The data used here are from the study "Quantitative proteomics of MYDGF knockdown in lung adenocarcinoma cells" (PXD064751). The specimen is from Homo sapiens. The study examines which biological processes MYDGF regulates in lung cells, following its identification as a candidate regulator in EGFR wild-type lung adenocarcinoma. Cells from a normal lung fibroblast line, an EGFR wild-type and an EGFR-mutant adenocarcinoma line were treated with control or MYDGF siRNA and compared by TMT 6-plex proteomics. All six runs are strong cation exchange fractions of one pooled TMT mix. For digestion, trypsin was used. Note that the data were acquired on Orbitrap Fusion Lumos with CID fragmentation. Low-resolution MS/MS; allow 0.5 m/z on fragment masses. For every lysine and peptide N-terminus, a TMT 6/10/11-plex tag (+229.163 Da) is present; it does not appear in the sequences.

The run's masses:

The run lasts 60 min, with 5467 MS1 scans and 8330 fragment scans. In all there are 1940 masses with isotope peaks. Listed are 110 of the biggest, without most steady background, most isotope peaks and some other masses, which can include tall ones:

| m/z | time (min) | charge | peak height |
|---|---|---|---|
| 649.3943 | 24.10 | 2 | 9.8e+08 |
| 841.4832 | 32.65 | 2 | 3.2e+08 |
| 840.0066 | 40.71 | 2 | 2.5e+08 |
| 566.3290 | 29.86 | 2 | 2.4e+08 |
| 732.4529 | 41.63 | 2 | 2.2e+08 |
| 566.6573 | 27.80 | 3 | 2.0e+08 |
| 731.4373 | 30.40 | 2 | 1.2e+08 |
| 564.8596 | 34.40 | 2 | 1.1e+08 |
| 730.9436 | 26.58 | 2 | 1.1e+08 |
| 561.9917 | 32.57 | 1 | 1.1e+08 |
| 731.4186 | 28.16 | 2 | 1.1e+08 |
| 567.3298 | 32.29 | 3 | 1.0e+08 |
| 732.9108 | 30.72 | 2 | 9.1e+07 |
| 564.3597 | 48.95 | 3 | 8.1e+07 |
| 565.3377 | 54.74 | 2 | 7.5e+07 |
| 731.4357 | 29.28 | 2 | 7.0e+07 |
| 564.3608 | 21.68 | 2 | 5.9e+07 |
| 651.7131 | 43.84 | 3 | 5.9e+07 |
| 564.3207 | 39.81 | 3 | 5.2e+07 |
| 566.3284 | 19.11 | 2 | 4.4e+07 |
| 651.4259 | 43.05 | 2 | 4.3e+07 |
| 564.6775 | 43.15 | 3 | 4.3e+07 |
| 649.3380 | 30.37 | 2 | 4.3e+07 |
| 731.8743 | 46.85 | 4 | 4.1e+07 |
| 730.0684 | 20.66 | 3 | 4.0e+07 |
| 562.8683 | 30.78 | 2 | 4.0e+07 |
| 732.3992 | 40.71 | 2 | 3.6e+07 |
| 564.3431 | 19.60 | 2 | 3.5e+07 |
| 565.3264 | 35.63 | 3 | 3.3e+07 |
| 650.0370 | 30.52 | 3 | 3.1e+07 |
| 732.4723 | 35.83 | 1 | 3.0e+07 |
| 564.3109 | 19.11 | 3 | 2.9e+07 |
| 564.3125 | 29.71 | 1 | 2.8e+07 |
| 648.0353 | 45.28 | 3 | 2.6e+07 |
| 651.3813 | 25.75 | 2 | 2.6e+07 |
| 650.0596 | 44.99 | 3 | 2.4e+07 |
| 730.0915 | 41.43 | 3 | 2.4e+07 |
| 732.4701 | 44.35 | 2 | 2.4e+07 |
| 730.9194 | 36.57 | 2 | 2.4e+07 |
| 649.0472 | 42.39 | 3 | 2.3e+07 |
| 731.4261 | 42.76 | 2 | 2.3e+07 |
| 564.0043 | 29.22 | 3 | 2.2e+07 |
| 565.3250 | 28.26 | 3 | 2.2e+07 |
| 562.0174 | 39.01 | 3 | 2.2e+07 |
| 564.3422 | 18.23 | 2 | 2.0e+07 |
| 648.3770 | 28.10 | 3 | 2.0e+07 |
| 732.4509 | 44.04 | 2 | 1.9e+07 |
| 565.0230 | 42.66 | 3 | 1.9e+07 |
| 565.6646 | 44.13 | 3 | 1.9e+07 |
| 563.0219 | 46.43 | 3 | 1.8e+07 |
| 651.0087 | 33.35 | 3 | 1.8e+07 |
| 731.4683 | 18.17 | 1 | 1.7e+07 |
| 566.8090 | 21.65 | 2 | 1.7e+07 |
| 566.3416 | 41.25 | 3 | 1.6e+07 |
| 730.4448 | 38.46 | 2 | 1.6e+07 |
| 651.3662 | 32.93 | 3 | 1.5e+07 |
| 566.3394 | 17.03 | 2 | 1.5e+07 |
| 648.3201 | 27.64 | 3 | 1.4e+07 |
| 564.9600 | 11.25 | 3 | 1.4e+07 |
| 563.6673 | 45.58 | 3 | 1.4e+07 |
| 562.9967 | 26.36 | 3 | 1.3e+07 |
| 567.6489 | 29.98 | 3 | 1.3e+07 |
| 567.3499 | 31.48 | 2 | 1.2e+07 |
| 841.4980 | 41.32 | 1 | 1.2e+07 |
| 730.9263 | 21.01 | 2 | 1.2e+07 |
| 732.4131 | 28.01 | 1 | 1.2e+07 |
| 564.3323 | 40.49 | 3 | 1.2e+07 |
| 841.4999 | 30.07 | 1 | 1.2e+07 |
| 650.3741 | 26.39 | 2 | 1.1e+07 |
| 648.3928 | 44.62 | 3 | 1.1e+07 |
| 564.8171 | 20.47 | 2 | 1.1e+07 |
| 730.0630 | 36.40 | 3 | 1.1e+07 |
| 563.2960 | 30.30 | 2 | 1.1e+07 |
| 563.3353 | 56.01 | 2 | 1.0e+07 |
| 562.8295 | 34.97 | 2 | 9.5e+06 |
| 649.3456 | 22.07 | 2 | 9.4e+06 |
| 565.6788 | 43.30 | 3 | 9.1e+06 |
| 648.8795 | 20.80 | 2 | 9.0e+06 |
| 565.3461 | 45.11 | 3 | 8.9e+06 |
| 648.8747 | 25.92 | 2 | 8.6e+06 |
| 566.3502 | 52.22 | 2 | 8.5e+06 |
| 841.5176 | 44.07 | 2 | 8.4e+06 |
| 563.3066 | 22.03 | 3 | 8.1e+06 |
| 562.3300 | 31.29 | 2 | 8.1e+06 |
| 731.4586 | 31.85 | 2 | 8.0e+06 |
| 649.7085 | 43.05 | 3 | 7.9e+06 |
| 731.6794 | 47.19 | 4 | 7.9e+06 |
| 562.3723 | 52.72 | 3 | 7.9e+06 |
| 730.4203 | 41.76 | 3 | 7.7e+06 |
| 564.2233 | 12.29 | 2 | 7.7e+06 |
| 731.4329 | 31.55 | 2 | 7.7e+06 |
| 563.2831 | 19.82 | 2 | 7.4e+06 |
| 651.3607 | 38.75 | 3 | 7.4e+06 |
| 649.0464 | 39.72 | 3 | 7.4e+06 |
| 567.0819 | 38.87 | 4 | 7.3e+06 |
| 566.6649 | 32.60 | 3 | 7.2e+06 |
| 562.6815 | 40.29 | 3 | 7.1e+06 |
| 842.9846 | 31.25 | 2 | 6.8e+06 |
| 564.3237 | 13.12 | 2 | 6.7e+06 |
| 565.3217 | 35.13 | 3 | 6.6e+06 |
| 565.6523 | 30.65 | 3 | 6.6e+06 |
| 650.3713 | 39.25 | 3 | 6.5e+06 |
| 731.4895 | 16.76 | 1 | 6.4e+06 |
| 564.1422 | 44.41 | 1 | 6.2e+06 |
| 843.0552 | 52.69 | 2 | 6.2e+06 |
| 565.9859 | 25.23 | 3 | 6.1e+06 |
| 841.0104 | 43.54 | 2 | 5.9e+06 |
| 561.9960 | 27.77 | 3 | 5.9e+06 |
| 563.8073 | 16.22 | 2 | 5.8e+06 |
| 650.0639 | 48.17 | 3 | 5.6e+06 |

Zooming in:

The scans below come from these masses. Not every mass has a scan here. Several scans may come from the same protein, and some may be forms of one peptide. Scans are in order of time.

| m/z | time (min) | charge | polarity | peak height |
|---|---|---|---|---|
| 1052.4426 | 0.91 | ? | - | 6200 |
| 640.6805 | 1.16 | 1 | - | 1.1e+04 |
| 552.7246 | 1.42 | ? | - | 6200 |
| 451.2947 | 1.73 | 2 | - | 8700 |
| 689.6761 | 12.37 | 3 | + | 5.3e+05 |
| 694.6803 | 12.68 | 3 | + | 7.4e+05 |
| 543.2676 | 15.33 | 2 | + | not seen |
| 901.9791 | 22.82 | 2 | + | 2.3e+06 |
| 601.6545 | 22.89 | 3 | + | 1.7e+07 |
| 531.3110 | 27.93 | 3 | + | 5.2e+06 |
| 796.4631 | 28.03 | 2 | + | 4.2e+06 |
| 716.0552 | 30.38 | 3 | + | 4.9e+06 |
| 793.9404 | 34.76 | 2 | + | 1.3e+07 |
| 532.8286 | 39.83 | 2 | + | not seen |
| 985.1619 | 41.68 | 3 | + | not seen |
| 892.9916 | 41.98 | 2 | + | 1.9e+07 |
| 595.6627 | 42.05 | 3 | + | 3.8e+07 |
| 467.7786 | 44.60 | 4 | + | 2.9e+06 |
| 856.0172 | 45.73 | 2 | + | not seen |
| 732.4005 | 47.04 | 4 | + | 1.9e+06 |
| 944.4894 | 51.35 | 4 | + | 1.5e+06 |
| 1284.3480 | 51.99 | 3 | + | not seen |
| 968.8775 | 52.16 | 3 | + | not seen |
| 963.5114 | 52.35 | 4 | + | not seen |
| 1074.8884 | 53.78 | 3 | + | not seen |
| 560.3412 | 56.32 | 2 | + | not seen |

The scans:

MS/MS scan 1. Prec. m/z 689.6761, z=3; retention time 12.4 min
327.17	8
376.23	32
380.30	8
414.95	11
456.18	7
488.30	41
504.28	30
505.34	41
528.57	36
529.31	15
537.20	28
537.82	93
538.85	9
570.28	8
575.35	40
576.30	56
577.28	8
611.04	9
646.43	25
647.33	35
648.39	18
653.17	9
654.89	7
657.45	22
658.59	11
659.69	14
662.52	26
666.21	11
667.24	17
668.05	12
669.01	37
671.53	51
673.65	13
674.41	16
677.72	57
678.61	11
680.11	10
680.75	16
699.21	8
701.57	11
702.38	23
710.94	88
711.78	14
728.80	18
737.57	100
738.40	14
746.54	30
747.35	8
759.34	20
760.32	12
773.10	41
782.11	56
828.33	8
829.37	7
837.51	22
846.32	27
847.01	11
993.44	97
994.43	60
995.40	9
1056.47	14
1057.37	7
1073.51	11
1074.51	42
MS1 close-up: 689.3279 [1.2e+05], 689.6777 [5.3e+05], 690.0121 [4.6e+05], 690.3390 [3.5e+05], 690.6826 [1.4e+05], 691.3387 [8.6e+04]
Ranked matches: {"NTDQASM[Oxidation]PDNTAAQ[Deamidated]K": "75%", "NTDQASM[Oxidation]PDN[Deamidated]TAAQK": "20%"}
Source protein: Myosin-9 (MYH9, P35579) (or a close relative)
Assigned peaks for the leading candidate: 376.23 (y1); 505.34 (y2); 576.30 (y3); 647.33 (y4); 1074.51 (y8); 537.82 (y8(2+)); 654.89 (y10(2+)); 759.34 (b5); 380.30 (b5(2+)); 993.44 (b7); 710.94 (b11(2+)); 746.54 (b12(2+)); 782.11 (b13(2+)); 1056.47 (y8-H2O); 828.33 (b6-H2O); 837.51 (b14-H2O(2+)); 846.32 (b6 or b14(2+)); 577.28 (y3 13C); 648.39 (y4 13C); 760.32 (b5 13C); 994.43 (b7 13C); 1057.37 (y8-H2O 13C)

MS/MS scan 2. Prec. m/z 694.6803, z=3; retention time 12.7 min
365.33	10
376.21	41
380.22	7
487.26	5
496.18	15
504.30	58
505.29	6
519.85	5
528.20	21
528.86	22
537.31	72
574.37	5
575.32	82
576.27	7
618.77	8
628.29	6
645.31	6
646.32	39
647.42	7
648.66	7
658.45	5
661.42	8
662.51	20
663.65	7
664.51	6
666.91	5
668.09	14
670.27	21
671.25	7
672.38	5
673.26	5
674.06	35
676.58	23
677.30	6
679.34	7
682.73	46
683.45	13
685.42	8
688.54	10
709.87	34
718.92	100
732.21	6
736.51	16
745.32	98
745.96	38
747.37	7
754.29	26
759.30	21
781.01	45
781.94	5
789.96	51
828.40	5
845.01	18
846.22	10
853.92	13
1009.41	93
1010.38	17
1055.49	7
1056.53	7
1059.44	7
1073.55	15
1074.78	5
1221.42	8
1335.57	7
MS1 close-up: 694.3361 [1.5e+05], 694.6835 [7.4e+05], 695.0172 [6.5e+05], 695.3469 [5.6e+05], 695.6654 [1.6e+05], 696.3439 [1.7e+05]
Ranked matches: {"NTDQASM[Dioxidation]PDNTAAQK": "90%"}
Source protein: Myosin-9 (MYH9, P35579) (or a close relative)
Assigned peaks: 376.21 (y1); 504.30 (y2); 575.32 (y3); 646.32 (y4); 747.37 (y5); 1073.55 (y8); 537.31 (y8(2+)); 618.77 (y9(2+)); 662.51 (y10(2+)); 759.30 (b5); 1009.41 (b7); 1221.42 (b9); 1335.57 (b10); 668.09 (b10(2+)); 718.92 (b11(2+)); 754.29 (b12(2+)); 789.96 (b13(2+)); 853.92 (b14(2+)); 487.26 (y2-NH3); 628.29 (y4-H2O); 1055.49 (y8-H2O); 528.20 (y8-H2O(2+)); 670.27 (b4-H2O); 828.40 (b6-H2O); 496.18 (b7-H2O(2+)); 709.87 (b11-H2O(2+)); 745.32 (b12-H2O(2+)); 781.01 (b13-H2O(2+)); 845.01 (b14-H2O(2+)); 576.27 (y3 13C); 647.42 (y4 13C); 1010.38 (b7 13C)

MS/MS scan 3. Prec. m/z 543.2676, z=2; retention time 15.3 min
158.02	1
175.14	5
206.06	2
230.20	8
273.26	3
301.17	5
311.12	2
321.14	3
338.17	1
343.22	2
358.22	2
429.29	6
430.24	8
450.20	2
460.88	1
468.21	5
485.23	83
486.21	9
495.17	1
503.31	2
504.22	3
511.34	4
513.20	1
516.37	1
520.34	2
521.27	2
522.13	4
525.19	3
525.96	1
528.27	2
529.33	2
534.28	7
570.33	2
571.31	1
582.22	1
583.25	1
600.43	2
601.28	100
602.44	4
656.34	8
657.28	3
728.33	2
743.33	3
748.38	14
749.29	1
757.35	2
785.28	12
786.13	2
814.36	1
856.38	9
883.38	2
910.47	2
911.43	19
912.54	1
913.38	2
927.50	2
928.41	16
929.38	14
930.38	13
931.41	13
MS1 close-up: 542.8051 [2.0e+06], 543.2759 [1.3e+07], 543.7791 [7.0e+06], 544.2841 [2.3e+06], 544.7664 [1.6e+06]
Ranked matches: {"AGAGDFM[Dioxidation]R": "90%"}
Source protein: Peptidyl-prolyl cis-trans isomerase FKBP10 (FKBP10, Q96AY3)
Assigned peaks: 175.14 (y1); 338.17 (y2); 485.23 (y3); 785.28 (y7); 301.17 (b1); 358.22 (b2); 429.29 (b3); 601.28 (b5); 748.38 (b6); 911.43 (b7); 321.14 (y2-NH3); 273.26 (a1); 534.28 (parent-H2O(2+)); 602.44 (b5 13C); 749.29 (b6 13C); 786.13 (y7 13C); 912.54 (b7 13C)

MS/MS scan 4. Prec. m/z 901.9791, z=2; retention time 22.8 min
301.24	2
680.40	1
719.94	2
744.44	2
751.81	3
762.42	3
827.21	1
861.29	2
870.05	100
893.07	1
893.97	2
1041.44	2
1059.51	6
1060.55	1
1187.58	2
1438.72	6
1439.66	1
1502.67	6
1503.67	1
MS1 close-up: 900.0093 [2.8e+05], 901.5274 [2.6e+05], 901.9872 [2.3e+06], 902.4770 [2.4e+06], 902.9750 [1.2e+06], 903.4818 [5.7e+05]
Ranked matches: {"APAM[Oxidation]QPAEIQFAQR": "90%"}
Source protein: Ribosomal RNA processing protein 1 homolog B (RRP1B, Q14684)
Assigned peaks: 762.42 (y6); 1059.51 (y9); 1187.58 (y10); 1502.67 (y13); 751.81 (y13(2+)); 301.24 (b1); 1060.55 (y9 13C); 1503.67 (y13 13C)

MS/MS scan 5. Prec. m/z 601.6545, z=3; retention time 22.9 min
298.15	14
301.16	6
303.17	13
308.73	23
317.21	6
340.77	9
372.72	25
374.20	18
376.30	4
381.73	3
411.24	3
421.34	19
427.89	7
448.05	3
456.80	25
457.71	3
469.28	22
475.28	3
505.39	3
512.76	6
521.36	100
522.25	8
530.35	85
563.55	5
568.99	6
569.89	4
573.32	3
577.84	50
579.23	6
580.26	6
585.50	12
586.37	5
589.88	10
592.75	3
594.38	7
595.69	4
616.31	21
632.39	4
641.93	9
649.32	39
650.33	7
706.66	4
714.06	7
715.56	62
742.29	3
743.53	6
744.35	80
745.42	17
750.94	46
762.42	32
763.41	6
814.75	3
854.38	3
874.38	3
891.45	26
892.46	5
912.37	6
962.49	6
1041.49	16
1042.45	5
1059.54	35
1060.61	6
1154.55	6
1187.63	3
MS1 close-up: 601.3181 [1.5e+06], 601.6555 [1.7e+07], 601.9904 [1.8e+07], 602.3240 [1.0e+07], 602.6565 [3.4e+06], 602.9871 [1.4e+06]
The same neutral mass as scan 4, at another charge and at about the same time. Recurring here: that scan's b1, y6, y9 and y10.
Ranked matches: {"APAM[Oxidation]QPAEIQFAQR": "99%"}
Source protein: Ribosomal RNA processing protein 1 homolog B (RRP1B, Q14684)
Assigned peaks: 303.17 (y2); 374.20 (y3); 649.32 (y5); 762.42 (y6); 381.73 (y6(2+)); 891.45 (y7); 962.49 (y8); 1059.54 (y9); 530.35 (y9(2+)); 1187.63 (y10); 594.38 (y10(2+)); 301.16 (b1); 469.28 (b3); 616.31 (b4); 308.73 (b4(2+)); 744.35 (b5); 421.34 (b6(2+)); 912.37 (b7); 456.80 (b7(2+)); 1041.49 (b8); 1154.55 (b9); 577.84 (b9(2+)); 641.93 (b10(2+)); 715.56 (b11(2+)); 750.94 (b12(2+)); 874.38 (y7-NH3); 585.50 (y10-H2O(2+)); 372.72 (b5(2+) or y6-H2O(2+)); 521.36 (y4 or b8(2+)); 650.33 (y5 13C); 763.41 (y6 13C); 892.46 (y7 13C); 1042.45 (b8 13C); 1060.61 (y9 13C)

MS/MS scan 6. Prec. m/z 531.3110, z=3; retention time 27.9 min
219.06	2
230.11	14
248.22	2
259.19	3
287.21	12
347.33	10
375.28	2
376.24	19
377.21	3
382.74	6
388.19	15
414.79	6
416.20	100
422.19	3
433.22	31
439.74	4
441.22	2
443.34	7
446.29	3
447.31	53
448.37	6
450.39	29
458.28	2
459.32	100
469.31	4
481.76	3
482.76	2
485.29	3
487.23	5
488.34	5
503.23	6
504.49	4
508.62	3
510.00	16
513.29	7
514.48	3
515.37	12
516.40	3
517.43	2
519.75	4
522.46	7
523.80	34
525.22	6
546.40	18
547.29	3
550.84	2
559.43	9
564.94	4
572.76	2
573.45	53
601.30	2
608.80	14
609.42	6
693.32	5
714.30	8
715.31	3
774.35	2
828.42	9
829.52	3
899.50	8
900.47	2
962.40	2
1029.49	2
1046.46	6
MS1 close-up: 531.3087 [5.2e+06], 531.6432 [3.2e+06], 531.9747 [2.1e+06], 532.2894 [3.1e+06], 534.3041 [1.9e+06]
Ranked matches: {"EELLNAM[Oxidation]VAK": "99%"}
Source protein: Isoform 3 of Coronin-7 (CORO7, P57737-3) (or a close relative)
Assigned peaks: 376.24 (y1); 447.31 (y2); 546.40 (y3); 693.32 (y4); 347.33 (y4(2+)); 382.74 (y5(2+)); 439.74 (y6(2+)); 601.30 (b3); 828.42 (b5); 414.79 (b5(2+)); 899.50 (b6); 450.39 (b6(2+)); 1046.46 (b7); 523.80 (b7(2+)); 573.45 (b8(2+)); 441.22 (b6-H2O(2+)); 377.21 (y1 13C); 448.37 (y2 13C); 547.29 (y3 13C); 829.52 (b5 13C); 900.47 (b6 13C)

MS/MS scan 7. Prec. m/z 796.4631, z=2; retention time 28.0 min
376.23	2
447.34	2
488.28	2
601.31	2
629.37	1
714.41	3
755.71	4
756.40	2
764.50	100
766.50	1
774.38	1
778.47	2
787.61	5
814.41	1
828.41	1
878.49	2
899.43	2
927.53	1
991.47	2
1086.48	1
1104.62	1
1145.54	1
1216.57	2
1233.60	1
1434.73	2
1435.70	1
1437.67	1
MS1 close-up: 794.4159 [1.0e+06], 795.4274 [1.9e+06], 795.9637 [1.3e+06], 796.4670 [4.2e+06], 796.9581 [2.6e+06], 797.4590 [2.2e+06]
The same neutral mass as scan 6, at another charge and at about the same time. Shared peaks include scan 6's b3, b5, b6 and y1.
Ranked matches: {"EELLNAM[Oxidation]VAK": "99%"}
Source protein: Isoform 3 of Coronin-7 (CORO7, P57737-3) (or a close relative)
Assigned peaks: 376.23 (y1); 764.50 (y5); 601.31 (b3); 714.41 (b4); 828.41 (b5); 899.43 (b6); 1145.54 (b8); 1216.57 (b9); 787.61 (parent-H2O(2+))

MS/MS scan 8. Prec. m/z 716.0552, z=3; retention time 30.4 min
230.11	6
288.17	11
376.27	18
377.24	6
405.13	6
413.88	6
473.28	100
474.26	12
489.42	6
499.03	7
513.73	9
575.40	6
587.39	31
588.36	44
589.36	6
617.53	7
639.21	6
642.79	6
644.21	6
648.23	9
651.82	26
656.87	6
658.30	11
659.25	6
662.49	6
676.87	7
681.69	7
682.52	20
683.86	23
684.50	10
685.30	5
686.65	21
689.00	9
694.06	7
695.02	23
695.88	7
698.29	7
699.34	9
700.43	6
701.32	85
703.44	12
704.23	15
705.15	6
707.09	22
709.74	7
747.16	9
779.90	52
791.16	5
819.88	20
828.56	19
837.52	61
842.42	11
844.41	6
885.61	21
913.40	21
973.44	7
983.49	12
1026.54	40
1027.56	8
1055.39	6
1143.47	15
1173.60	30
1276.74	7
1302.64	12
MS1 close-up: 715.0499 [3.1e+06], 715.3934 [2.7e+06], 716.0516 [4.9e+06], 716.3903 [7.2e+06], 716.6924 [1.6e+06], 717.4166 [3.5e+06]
Ranked matches: {"LLEQEALM[Oxidation]EQQDPK": "99%"}
Source protein: Formin-like protein 2 (FMNL2, Q96PY5)
Assigned peaks: 376.27 (y1); 473.28 (y2); 588.36 (y3); 844.41 (y5); 973.44 (y6); 617.53 (y8(2+)); 842.42 (b5); 913.40 (b6); 1026.54 (b7); 513.73 (b7(2+)); 1173.60 (b8); 587.39 (b8(2+)); 1302.64 (b9); 651.82 (b9(2+)); 779.90 (b11(2+)); 837.52 (b12(2+)); 698.29 (y4-H2O); 699.34 (y4-NH3); 642.79 (b9-H2O(2+)); 707.09 (b10-H2O(2+)); 828.56 (b12-H2O(2+)); 377.24 (y1 13C); 474.26 (y2 13C); 589.36 (y3 13C); 1027.56 (b7 13C)

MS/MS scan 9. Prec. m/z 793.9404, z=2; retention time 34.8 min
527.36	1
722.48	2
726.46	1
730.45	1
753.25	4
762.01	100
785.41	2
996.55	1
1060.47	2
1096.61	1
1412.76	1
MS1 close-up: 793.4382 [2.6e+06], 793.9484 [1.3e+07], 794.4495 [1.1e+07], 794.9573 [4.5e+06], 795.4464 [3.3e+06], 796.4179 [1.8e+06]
Ranked matches: {"NM[Oxidation]GWNLVGPVVR": "90%"}
Source protein: Glomulin (GLMN, Q92990)
Assigned peaks: 527.36 (y5); 1060.47 (b7); 1412.76 (b11)

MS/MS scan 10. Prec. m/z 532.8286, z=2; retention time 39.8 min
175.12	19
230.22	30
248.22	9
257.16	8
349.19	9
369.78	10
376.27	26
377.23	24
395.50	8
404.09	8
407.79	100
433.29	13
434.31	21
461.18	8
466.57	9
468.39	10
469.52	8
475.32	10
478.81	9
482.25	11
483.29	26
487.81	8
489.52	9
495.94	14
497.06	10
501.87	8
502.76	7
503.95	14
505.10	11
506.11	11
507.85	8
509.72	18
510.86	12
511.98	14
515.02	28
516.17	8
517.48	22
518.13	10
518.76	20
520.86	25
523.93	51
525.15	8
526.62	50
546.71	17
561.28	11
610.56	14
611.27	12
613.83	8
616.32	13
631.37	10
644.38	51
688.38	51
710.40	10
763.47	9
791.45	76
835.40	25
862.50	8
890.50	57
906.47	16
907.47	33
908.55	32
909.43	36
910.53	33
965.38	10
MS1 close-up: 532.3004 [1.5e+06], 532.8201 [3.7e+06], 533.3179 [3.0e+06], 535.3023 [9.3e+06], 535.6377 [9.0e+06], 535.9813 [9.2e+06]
Ranked matches: {"FGPLFVR": "95%"}
Source protein: Pentatricopeptide repeat-containing protein 2, mitochondrial (PTCD2, Q8WV60)
Assigned peaks: 175.12 (y1); 631.37 (y5); 688.38 (y6); 377.23 (b1); 434.31 (b2); 644.38 (b4); 791.45 (b5); 890.50 (b6); 257.16 (y2-NH3); 404.09 (y3-NH3); 349.19 (a1); 763.47 (a5); 862.50 (a6); 523.93 (parent-H2O(2+))

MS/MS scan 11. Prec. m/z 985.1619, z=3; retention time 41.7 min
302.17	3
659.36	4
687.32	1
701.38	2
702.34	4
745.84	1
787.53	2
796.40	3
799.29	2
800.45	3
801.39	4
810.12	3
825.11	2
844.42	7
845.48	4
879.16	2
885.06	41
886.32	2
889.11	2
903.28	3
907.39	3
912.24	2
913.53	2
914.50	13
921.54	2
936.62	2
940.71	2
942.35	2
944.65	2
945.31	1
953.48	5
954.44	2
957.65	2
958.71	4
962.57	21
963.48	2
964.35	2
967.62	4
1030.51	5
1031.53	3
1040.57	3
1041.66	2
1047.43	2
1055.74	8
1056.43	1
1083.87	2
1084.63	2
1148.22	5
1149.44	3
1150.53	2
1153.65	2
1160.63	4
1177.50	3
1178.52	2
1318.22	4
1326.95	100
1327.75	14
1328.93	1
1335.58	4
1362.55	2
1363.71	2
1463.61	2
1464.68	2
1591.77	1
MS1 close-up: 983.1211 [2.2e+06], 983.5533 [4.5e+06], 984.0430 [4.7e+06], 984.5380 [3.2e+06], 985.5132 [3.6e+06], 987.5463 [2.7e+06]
Ranked matches: no reliable match

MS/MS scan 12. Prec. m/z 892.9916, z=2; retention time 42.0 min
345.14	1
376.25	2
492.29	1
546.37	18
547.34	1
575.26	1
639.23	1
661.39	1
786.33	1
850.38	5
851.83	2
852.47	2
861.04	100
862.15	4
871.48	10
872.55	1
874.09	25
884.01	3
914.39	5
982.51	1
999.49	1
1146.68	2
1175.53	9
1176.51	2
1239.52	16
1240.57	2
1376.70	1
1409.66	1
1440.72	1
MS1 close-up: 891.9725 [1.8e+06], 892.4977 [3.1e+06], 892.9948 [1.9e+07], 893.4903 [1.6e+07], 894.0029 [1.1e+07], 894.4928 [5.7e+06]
Ranked matches: {"DFM[Oxidation]FQPLDGLK": "99%"}
Source protein: Disks large-associated protein 5 (DLGAP5, Q15398)
Assigned peaks: 376.25 (y1); 546.37 (y3); 661.39 (y4); 871.48 (y6); 1146.68 (y8); 345.14 (b1); 639.23 (b3); 786.33 (b4); 914.39 (b5); 1239.52 (b8); 1409.66 (b10); 884.01 (parent-H2O(2+)); 547.34 (y3 13C); 872.55 (y6 13C); 1240.57 (b8 13C)

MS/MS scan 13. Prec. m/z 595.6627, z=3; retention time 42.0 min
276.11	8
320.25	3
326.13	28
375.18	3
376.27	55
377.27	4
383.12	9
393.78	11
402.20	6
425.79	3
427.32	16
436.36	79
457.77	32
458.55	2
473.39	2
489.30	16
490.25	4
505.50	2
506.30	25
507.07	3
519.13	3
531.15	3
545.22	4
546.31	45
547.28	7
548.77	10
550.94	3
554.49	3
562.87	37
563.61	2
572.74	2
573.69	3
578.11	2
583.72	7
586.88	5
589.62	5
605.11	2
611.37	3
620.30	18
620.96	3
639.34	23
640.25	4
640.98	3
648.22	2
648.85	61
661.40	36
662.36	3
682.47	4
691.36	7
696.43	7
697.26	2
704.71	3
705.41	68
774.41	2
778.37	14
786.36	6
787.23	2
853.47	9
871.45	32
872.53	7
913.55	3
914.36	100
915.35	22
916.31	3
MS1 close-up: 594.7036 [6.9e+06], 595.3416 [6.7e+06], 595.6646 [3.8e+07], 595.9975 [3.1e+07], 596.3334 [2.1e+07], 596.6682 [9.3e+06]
Same neutral mass as scan 12, in a different charge state and at about the same time. Shared peaks include that scan's b3, b4, b5, y1, y3, y4 and y6.
Ranked matches: {"DFM[Oxidation]FQPLDGLK": "99%"}
Source protein: Disks large-associated protein 5 (DLGAP5, Q15398)
Assigned peaks: 376.27 (y1); 489.30 (y2); 546.31 (y3); 661.40 (y4); 774.41 (y5); 871.45 (y6); 436.36 (y6(2+)); 639.34 (b3); 786.36 (b4); 393.78 (b4(2+)); 914.36 (b5); 457.77 (b5(2+)); 506.30 (b6(2+)); 562.87 (b7(2+)); 620.30 (b8(2+)); 648.85 (b9(2+)); 705.41 (b10(2+)); 853.47 (y6-H2O); 427.32 (y6-H2O(2+)); 377.27 (y1 13C); 490.25 (y2 13C); 547.28 (y3 13C); 640.25 (b3 13C); 662.36 (y4 13C); 787.23 (b4 13C); 872.53 (y6 13C); 915.35 (b5 13C)

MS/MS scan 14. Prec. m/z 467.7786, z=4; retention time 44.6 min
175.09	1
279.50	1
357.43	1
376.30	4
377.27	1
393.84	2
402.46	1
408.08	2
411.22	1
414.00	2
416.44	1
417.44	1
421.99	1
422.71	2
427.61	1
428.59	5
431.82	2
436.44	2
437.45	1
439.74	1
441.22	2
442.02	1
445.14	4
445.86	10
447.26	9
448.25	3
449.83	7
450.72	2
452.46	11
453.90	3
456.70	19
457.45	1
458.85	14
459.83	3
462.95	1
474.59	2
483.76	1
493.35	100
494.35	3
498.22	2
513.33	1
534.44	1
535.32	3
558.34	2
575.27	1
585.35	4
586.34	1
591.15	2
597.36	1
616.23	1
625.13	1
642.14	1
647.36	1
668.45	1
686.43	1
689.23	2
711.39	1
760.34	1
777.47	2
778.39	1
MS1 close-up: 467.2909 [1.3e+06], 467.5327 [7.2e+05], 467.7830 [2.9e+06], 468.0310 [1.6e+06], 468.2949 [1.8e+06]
Ranked matches: unidentified

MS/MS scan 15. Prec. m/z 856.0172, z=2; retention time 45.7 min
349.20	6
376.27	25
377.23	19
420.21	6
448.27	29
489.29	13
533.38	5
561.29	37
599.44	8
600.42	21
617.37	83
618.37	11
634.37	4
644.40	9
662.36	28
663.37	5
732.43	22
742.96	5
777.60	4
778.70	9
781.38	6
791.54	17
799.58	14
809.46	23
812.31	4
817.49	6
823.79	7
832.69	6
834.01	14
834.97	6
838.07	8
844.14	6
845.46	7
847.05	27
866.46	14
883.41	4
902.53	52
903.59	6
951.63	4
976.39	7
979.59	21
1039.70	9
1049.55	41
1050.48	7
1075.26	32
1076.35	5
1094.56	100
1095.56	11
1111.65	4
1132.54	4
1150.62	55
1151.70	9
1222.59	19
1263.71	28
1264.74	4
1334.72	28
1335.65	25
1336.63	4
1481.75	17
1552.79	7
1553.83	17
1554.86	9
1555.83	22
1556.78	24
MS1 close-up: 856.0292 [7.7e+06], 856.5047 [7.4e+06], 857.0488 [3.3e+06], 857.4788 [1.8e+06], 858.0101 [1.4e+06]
Ranked matches: {"FALTFGLDQIK": "50%", "FALTFGLDQLK": "50%"}
Source protein: Cohesin subunit SA-1 (STAG1, Q8WVM7) (or a close relative)
Assigned peaks for the leading candidate: 376.27 (y1); 489.29 (y2); 617.37 (y3); 732.43 (y4); 845.46 (y5); 902.53 (y6); 1049.55 (y7); 1150.62 (y8); 1263.71 (y9); 1334.72 (y10); 377.23 (b1); 448.27 (b2); 561.29 (b3); 662.36 (b4); 809.46 (b5); 866.46 (b6); 979.59 (b7); 1094.56 (b8); 1222.59 (b9); 599.44 (y3-H2O); 600.42 (y3-NH3); 1132.54 (y8-H2O); 644.40 (b4-H2O); 349.20 (a1); 420.21 (a2); 533.38 (a3); 634.37 (a4); 781.38 (a5); 951.63 (a7); 847.05 (parent-H2O(2+)); 618.37 (y3 13C); 663.37 (b4 13C); 903.59 (y6 13C); 1050.48 (y7 13C); 1095.56 (b8 13C); 1151.70 (y8 13C); 1264.74 (y9 13C)

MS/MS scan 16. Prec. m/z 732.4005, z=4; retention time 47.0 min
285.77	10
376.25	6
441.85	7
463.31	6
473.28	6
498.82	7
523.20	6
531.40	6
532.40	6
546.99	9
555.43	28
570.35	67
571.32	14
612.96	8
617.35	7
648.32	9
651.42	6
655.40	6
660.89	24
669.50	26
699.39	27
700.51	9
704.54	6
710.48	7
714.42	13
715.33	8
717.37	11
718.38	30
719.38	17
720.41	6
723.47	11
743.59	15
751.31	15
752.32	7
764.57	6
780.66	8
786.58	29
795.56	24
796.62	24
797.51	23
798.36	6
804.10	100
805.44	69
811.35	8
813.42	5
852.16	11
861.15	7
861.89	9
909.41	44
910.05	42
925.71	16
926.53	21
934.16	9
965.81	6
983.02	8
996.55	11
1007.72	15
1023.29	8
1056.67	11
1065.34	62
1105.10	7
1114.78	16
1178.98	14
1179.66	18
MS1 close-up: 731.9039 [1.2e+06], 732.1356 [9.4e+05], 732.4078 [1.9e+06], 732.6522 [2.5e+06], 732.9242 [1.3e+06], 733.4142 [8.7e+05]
Ranked matches: {"AFSLYANIDILRPYFDVEPAQVR": "99%"}
Source protein: Protein YIPF3 (YIPF3, Q9GZM5)
Assigned peaks: 473.28 (y4); 570.35 (y5); 285.77 (y5(2+)); 699.39 (y6); 660.89 (y11(2+)); 852.16 (y14(2+)); 909.41 (y15(2+)); 1023.29 (y17(2+)); 648.32 (b4); 811.35 (b5); 996.55 (b7); 804.10 (b12(2+)); 934.16 (b14(2+)); 1007.72 (b15(2+)); 1065.34 (b16(2+)); 1114.78 (b17(2+)); 1178.98 (b18(2+)); 571.32 (y5 13C); 700.51 (y6 13C)

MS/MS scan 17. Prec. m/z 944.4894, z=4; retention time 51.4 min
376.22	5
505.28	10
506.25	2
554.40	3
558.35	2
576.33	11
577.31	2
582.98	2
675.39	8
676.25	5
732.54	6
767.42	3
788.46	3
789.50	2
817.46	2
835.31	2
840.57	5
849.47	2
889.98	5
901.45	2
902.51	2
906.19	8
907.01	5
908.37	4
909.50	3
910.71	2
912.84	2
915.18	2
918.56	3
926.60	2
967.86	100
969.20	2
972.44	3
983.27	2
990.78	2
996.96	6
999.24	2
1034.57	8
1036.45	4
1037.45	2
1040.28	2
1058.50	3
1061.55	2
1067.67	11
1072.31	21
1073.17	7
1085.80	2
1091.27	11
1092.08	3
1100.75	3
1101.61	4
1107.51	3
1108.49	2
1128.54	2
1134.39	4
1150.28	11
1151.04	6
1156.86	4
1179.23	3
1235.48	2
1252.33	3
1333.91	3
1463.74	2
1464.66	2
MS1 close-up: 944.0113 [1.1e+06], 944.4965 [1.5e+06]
Ranked matches: {"AFM[Oxidation]EALQAGADISM[Oxidation]IGQFGVGFYSAYLVAEK": "90%"}
Source protein: Heat shock protein HSP 90-alpha (HSP90AA1, P07900) (or a close relative)
Assigned peaks: 376.22 (y1); 505.28 (y2); 576.33 (y3); 675.39 (y4); 788.46 (y5); 908.37 (b6); 1036.45 (b7); 1107.51 (b8); 1463.74 (b12); 1072.31 (b18(2+)); 1150.28 (b20(2+)); 506.25 (y2 13C); 789.50 (y5 13C); 909.50 (b6 13C); 1037.45 (b7 13C); 1108.49 (b8 13C); 1464.66 (b12 13C)

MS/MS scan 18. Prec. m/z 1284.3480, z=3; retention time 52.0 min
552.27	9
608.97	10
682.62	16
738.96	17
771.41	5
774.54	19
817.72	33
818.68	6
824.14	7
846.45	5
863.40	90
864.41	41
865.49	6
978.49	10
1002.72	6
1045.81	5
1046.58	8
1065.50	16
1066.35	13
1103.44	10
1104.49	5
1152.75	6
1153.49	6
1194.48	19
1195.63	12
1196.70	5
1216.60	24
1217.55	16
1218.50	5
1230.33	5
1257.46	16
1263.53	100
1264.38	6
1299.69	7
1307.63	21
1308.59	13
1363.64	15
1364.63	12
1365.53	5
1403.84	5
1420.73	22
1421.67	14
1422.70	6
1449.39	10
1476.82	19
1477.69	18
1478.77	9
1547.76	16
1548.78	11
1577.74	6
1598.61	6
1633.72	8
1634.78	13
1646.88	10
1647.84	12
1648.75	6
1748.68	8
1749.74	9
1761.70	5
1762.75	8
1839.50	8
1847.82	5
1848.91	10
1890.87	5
Ranked matches: {"ALLENM[Oxidation]EGLFLAVDEIVDGGVILESDPQQVVHR": "99%"}
Source protein: Coatomer subunit zeta-1 (COPZ1, P61923)
Assigned peaks: 863.40 (y7); 978.49 (y8); 1065.50 (y9); 1194.48 (y10); 1307.63 (y11); 1420.73 (y12); 1633.72 (y15); 817.72 (y15(2+)); 1847.82 (y17); 1045.81 (y19(2+)); 1152.75 (y21(2+)); 1046.58 (b7); 552.27 (b8(2+)); 1216.60 (b9); 608.97 (b9(2+)); 1363.64 (b10); 1476.82 (b11); 738.96 (b11(2+)); 1547.76 (b12); 774.54 (b12(2+)); 1646.88 (b13); 1890.87 (b15); 1002.72 (b16(2+)); 846.45 (y7-NH3); 1263.53 (b22-H2O(2+)); 1103.44 (b8 or y20(2+)); 864.41 (y7 13C); 1066.35 (y9 13C); 1195.63 (y10 13C); 1217.55 (b9 13C); 1308.59 (y11 13C); 1364.63 (b10 13C); 1421.67 (y12 13C); 1477.69 (b11 13C); 1548.78 (b12 13C); 1647.84 (b13 13C)

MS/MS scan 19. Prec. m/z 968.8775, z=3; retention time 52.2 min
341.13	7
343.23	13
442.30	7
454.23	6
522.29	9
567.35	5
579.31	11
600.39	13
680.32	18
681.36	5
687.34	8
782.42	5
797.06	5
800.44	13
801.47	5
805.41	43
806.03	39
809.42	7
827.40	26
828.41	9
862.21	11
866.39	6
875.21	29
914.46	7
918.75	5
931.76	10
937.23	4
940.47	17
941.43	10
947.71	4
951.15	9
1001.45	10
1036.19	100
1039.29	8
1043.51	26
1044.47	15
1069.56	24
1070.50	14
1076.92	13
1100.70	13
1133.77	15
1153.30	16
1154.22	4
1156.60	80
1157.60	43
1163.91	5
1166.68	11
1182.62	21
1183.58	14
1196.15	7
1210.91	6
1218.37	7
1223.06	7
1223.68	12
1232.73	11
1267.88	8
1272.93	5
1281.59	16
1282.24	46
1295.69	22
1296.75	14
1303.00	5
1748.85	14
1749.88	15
Ranked matches: {"AALDSINELPENILLELFTHVPAR": "99%"}
Source protein: F-box only protein 6 (FBXO6, Q9NRD1)
Assigned peaks: 343.23 (y3); 442.30 (y4); 579.31 (y5); 680.32 (y6); 341.13 (y6(2+)); 827.40 (y7); 940.47 (y8); 1069.56 (y9); 1182.62 (y10); 1295.69 (y11); 1748.85 (y15); 875.21 (y15(2+)); 931.76 (y16(2+)); 1153.30 (y20(2+)); 1210.91 (y21(2+)); 1303.00 (y23(2+)); 600.39 (b4); 687.34 (b5); 800.44 (b6); 914.46 (b7); 1043.51 (b8); 522.29 (b8(2+)); 1156.60 (b9); 805.41 (b13(2+)); 862.21 (b14(2+)); 918.75 (b15(2+)); 1281.59 (b21(2+)); 809.42 (y7-H2O); 1100.70 (y19-H2O(2+)); 782.42 (b6-H2O); 1223.06 (b20-H2O(2+)); 681.36 (y6 13C); 801.47 (b6 13C); 828.41 (y7 13C); 941.43 (y8 13C); 1044.47 (b8 13C); 1070.50 (y9 13C); 1157.60 (b9 13C); 1183.58 (y10 13C); 1296.75 (y11 13C); 1749.88 (y15 13C)

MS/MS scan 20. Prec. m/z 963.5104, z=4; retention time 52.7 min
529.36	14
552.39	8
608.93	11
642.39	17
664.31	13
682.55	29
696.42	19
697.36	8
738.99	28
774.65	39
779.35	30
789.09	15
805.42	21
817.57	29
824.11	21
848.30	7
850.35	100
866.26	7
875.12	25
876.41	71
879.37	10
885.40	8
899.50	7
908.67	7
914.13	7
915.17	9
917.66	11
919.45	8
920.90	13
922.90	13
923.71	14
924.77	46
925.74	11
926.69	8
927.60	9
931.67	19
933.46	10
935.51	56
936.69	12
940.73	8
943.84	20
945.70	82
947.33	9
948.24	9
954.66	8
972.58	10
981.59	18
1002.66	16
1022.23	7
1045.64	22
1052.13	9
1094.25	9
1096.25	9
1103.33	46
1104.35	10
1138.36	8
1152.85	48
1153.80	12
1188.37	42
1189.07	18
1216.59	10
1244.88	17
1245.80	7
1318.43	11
The same neutral mass as scan 18, at another charge. The peaks in common include scan 18's b8(2+), b9, b12(2+), b16(2+), y15(2+), y19(2+) and y21(2+).
Ranked matches: {"ALLENM[Oxidation]EGLFLAVDEIVDGGVILESDPQQVVHR": "90%"}
Source protein: Coatomer subunit zeta-1 (COPZ1, P61923)
Assigned peaks: 789.09 (y14(2+)); 817.57 (y15(2+)); 875.12 (y16(2+)); 924.77 (y17(2+)); 1045.64 (y19(2+)); 1103.33 (y20(2+)); 1152.85 (y21(2+)); 1188.37 (y22(2+)); 1244.88 (y23(2+)); 1318.43 (y24(2+)); 879.37 (y24(3+)); 917.66 (b6); 552.39 (b8(2+)); 1216.59 (b9); 774.65 (b12(2+)); 1002.66 (b16(2+)); 1052.13 (b17(2+)); 1138.36 (b19(2+)); 899.50 (b6-H2O)

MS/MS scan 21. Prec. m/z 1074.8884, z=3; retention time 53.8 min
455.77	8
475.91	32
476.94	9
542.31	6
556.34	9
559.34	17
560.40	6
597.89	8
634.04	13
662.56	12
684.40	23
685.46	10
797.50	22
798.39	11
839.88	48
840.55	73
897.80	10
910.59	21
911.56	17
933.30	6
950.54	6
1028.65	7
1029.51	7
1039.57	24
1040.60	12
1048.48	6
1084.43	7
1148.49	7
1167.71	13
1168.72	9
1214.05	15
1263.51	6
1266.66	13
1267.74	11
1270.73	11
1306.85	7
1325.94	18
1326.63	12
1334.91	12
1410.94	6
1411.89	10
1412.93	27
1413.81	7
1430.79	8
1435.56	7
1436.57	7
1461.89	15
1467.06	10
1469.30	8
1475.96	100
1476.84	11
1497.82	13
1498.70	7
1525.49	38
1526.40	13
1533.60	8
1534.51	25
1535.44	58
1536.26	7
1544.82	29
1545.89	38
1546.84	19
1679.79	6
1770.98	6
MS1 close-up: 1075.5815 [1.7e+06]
Ranked matches: {"GLGVQLLEQVYDLLEEEDEFDREVR": "99%"}
Source protein: Serine/threonine-protein kinase Nek4 (NEK4, P51957)
Assigned peaks: 559.34 (y4); 475.91 (y7(2+)); 597.89 (y9(2+)); 662.56 (y10(2+)); 839.88 (y13(2+)); 897.80 (y14(2+)); 1028.65 (y16(2+)); 1214.05 (y19(2+)); 556.34 (b4); 684.40 (b5); 797.50 (b6); 910.59 (b7); 455.77 (b7(2+)); 1039.57 (b8); 1167.71 (b9); 1266.66 (b10); 634.04 (b10(2+)); 1544.82 (b12); 1770.98 (b14); 1410.94 (b22(2+)); 542.31 (y4-NH3); 1048.48 (y8-NH3); 1435.56 (y11-NH3); 1411.89 (b11-H2O or y23(2+)); 560.40 (y4 13C); 685.46 (b5 13C); 798.39 (b6 13C); 1040.60 (b8 13C); 1168.72 (b9 13C); 1267.74 (b10 13C); 1436.57 (y11-NH3 13C)

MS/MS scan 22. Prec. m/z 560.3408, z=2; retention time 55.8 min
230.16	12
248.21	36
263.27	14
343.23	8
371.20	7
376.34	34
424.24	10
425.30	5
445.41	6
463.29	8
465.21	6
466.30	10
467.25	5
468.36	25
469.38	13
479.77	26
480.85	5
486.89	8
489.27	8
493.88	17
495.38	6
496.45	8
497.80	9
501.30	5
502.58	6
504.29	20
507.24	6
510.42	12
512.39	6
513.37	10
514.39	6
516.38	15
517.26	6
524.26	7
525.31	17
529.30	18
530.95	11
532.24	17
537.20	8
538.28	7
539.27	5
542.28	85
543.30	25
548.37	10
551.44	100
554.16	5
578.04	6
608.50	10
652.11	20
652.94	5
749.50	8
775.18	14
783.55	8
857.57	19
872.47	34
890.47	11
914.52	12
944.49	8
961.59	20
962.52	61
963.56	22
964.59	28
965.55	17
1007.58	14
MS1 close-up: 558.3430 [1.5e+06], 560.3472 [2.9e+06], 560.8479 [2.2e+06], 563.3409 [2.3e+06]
Ranked matches: none found

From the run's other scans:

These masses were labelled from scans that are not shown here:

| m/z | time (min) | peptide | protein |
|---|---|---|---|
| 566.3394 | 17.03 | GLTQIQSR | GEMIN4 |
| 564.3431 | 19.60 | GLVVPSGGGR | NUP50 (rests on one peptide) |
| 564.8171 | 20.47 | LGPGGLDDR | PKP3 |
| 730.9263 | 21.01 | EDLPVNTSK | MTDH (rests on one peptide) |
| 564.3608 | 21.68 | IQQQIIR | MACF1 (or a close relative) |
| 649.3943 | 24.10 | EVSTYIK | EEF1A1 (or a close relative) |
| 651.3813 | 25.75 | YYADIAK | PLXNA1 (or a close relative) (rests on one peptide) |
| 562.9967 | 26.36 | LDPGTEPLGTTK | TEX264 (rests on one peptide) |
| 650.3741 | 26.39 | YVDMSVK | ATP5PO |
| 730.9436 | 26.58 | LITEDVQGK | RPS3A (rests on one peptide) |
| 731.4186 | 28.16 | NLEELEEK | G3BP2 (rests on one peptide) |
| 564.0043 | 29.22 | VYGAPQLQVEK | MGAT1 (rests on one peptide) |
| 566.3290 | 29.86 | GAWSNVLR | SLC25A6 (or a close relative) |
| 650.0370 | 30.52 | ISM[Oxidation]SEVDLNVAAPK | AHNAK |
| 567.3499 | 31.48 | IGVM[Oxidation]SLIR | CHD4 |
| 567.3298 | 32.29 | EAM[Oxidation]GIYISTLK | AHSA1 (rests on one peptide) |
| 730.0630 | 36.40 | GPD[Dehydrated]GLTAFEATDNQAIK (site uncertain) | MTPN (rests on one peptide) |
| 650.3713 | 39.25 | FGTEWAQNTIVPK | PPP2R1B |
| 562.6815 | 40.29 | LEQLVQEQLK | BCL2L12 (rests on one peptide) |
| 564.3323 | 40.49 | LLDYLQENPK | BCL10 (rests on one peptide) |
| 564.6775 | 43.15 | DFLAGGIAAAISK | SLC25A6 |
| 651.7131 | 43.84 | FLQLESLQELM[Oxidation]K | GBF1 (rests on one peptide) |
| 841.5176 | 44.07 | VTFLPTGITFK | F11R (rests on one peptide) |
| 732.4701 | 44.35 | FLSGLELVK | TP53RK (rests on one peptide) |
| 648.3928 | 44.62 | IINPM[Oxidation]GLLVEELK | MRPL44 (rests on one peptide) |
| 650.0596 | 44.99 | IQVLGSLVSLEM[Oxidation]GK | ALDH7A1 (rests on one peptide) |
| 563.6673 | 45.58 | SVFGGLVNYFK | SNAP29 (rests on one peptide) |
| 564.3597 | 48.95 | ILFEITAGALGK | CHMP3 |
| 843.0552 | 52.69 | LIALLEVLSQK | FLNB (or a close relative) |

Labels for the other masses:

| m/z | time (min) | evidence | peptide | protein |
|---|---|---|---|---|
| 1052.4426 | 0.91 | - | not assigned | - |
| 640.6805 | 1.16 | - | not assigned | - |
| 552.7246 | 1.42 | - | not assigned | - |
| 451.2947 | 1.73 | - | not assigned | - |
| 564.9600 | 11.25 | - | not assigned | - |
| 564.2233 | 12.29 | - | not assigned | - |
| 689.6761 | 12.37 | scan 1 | NTDQASM[Oxidation]PDNTAAQ[Deamidated]K (site uncertain) | MYH9 (or a close relative) |
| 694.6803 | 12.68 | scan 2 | NTDQASM[Dioxidation]PDNTAAQK | MYH9 (or a close relative) |
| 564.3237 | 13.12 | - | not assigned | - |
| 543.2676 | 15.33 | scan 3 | AGAGDFM[Dioxidation]R | FKBP10 |
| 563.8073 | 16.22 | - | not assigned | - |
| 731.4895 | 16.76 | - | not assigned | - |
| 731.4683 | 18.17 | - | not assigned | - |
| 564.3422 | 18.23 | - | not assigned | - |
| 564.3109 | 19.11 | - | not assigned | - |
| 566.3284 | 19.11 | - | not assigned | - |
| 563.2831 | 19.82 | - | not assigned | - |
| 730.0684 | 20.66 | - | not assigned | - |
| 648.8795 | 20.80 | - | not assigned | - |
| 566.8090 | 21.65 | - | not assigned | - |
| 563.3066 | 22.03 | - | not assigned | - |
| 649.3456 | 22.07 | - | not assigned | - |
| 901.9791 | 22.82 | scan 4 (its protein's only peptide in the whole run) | APAM[Oxidation]QPAEIQFAQR | RRP1B (rests on one peptide) |
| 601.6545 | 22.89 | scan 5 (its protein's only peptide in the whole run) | APAM[Oxidation]QPAEIQFAQR | RRP1B (rests on one peptide) |
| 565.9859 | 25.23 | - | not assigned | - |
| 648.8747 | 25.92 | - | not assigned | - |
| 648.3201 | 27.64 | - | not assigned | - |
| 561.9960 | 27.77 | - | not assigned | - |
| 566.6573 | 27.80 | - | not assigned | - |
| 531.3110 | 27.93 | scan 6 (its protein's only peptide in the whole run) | EELLNAM[Oxidation]VAK | CORO7 (or a close relative) (rests on one peptide) |
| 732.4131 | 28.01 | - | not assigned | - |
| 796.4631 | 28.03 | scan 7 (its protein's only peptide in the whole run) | EELLNAM[Oxidation]VAK | CORO7 (or a close relative) (rests on one peptide) |
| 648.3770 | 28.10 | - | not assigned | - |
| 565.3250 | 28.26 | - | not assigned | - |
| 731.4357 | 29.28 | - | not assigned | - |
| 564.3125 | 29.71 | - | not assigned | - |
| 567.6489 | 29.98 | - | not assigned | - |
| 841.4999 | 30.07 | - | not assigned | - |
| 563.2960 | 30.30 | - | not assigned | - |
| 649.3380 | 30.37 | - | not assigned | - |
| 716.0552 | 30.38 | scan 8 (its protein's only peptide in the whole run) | LLEQEALM[Oxidation]EQQDPK | FMNL2 (rests on one peptide) |
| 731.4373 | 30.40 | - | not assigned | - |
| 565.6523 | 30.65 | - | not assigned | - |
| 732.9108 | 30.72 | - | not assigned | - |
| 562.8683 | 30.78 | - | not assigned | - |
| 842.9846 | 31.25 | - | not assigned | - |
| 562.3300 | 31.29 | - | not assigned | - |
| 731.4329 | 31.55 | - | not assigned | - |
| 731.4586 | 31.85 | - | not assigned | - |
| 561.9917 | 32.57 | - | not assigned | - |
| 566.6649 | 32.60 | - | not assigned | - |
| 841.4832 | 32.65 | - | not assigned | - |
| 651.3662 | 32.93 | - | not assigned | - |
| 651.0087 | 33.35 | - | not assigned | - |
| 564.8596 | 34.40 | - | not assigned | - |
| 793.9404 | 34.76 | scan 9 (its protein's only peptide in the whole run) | NM[Oxidation]GWNLVGPVVR | GLMN (rests on one peptide) |
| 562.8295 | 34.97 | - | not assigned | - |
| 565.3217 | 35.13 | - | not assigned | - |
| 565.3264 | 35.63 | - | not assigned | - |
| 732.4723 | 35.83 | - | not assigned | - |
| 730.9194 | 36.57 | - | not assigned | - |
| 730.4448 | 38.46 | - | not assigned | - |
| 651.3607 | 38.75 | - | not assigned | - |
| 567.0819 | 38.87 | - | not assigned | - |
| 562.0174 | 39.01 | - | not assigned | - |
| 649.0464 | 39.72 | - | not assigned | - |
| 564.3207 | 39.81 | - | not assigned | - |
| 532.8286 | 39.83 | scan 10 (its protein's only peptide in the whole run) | FGPLFVR | PTCD2 (rests on one peptide) |
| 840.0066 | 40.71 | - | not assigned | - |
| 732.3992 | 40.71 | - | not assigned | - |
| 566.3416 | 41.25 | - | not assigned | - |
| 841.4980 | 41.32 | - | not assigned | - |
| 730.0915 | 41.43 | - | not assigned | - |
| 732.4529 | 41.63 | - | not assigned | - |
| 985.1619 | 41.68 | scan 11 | not assigned | - |
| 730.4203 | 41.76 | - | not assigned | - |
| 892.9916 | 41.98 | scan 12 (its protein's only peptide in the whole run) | DFM[Oxidation]FQPLDGLK | DLGAP5 (rests on one peptide) |
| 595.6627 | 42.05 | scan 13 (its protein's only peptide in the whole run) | DFM[Oxidation]FQPLDGLK | DLGAP5 (rests on one peptide) |
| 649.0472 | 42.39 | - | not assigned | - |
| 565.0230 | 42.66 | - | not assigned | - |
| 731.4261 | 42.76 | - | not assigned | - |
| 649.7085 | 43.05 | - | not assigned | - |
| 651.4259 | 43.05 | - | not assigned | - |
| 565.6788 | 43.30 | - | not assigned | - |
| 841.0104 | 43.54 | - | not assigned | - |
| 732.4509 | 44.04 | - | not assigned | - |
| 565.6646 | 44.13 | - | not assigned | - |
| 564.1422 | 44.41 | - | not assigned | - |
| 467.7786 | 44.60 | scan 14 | not assigned | - |
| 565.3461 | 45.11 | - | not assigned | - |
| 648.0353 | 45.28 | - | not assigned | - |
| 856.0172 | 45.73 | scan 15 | FALTFGLDQIK (I or L uncertain) | STAG1 (or a close relative) |
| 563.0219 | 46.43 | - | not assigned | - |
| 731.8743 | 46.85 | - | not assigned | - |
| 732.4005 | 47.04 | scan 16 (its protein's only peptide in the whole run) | AFSLYANIDILRPYFDVEPAQVR | YIPF3 (rests on one peptide) |
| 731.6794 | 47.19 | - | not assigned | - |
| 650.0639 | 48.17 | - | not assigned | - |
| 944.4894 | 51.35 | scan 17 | AFM[Oxidation]EALQAGADISM[Oxidation]IGQFGVGFYSAYLVAEK | HSP90AA1 (or a close relative) |
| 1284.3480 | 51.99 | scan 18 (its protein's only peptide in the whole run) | ALLENM[Oxidation]EGLFLAVDEIVDGGVILESDPQQVVHR | COPZ1 (rests on one peptide) |
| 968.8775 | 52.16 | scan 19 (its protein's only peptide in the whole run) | AALDSINELPENILLELFTHVPAR | FBXO6 (rests on one peptide) |
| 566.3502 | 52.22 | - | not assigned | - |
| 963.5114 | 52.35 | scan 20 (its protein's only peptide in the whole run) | ALLENM[Oxidation]EGLFLAVDEIVDGGVILESDPQQVVHR | COPZ1 (rests on one peptide) |
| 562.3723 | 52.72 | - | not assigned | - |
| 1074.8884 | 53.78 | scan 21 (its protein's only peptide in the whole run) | GLGVQLLEQVYDLLEEEDEFDREVR | NEK4 (rests on one peptide) |
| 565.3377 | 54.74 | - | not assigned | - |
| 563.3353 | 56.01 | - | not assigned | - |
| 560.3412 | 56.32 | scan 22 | not assigned | - |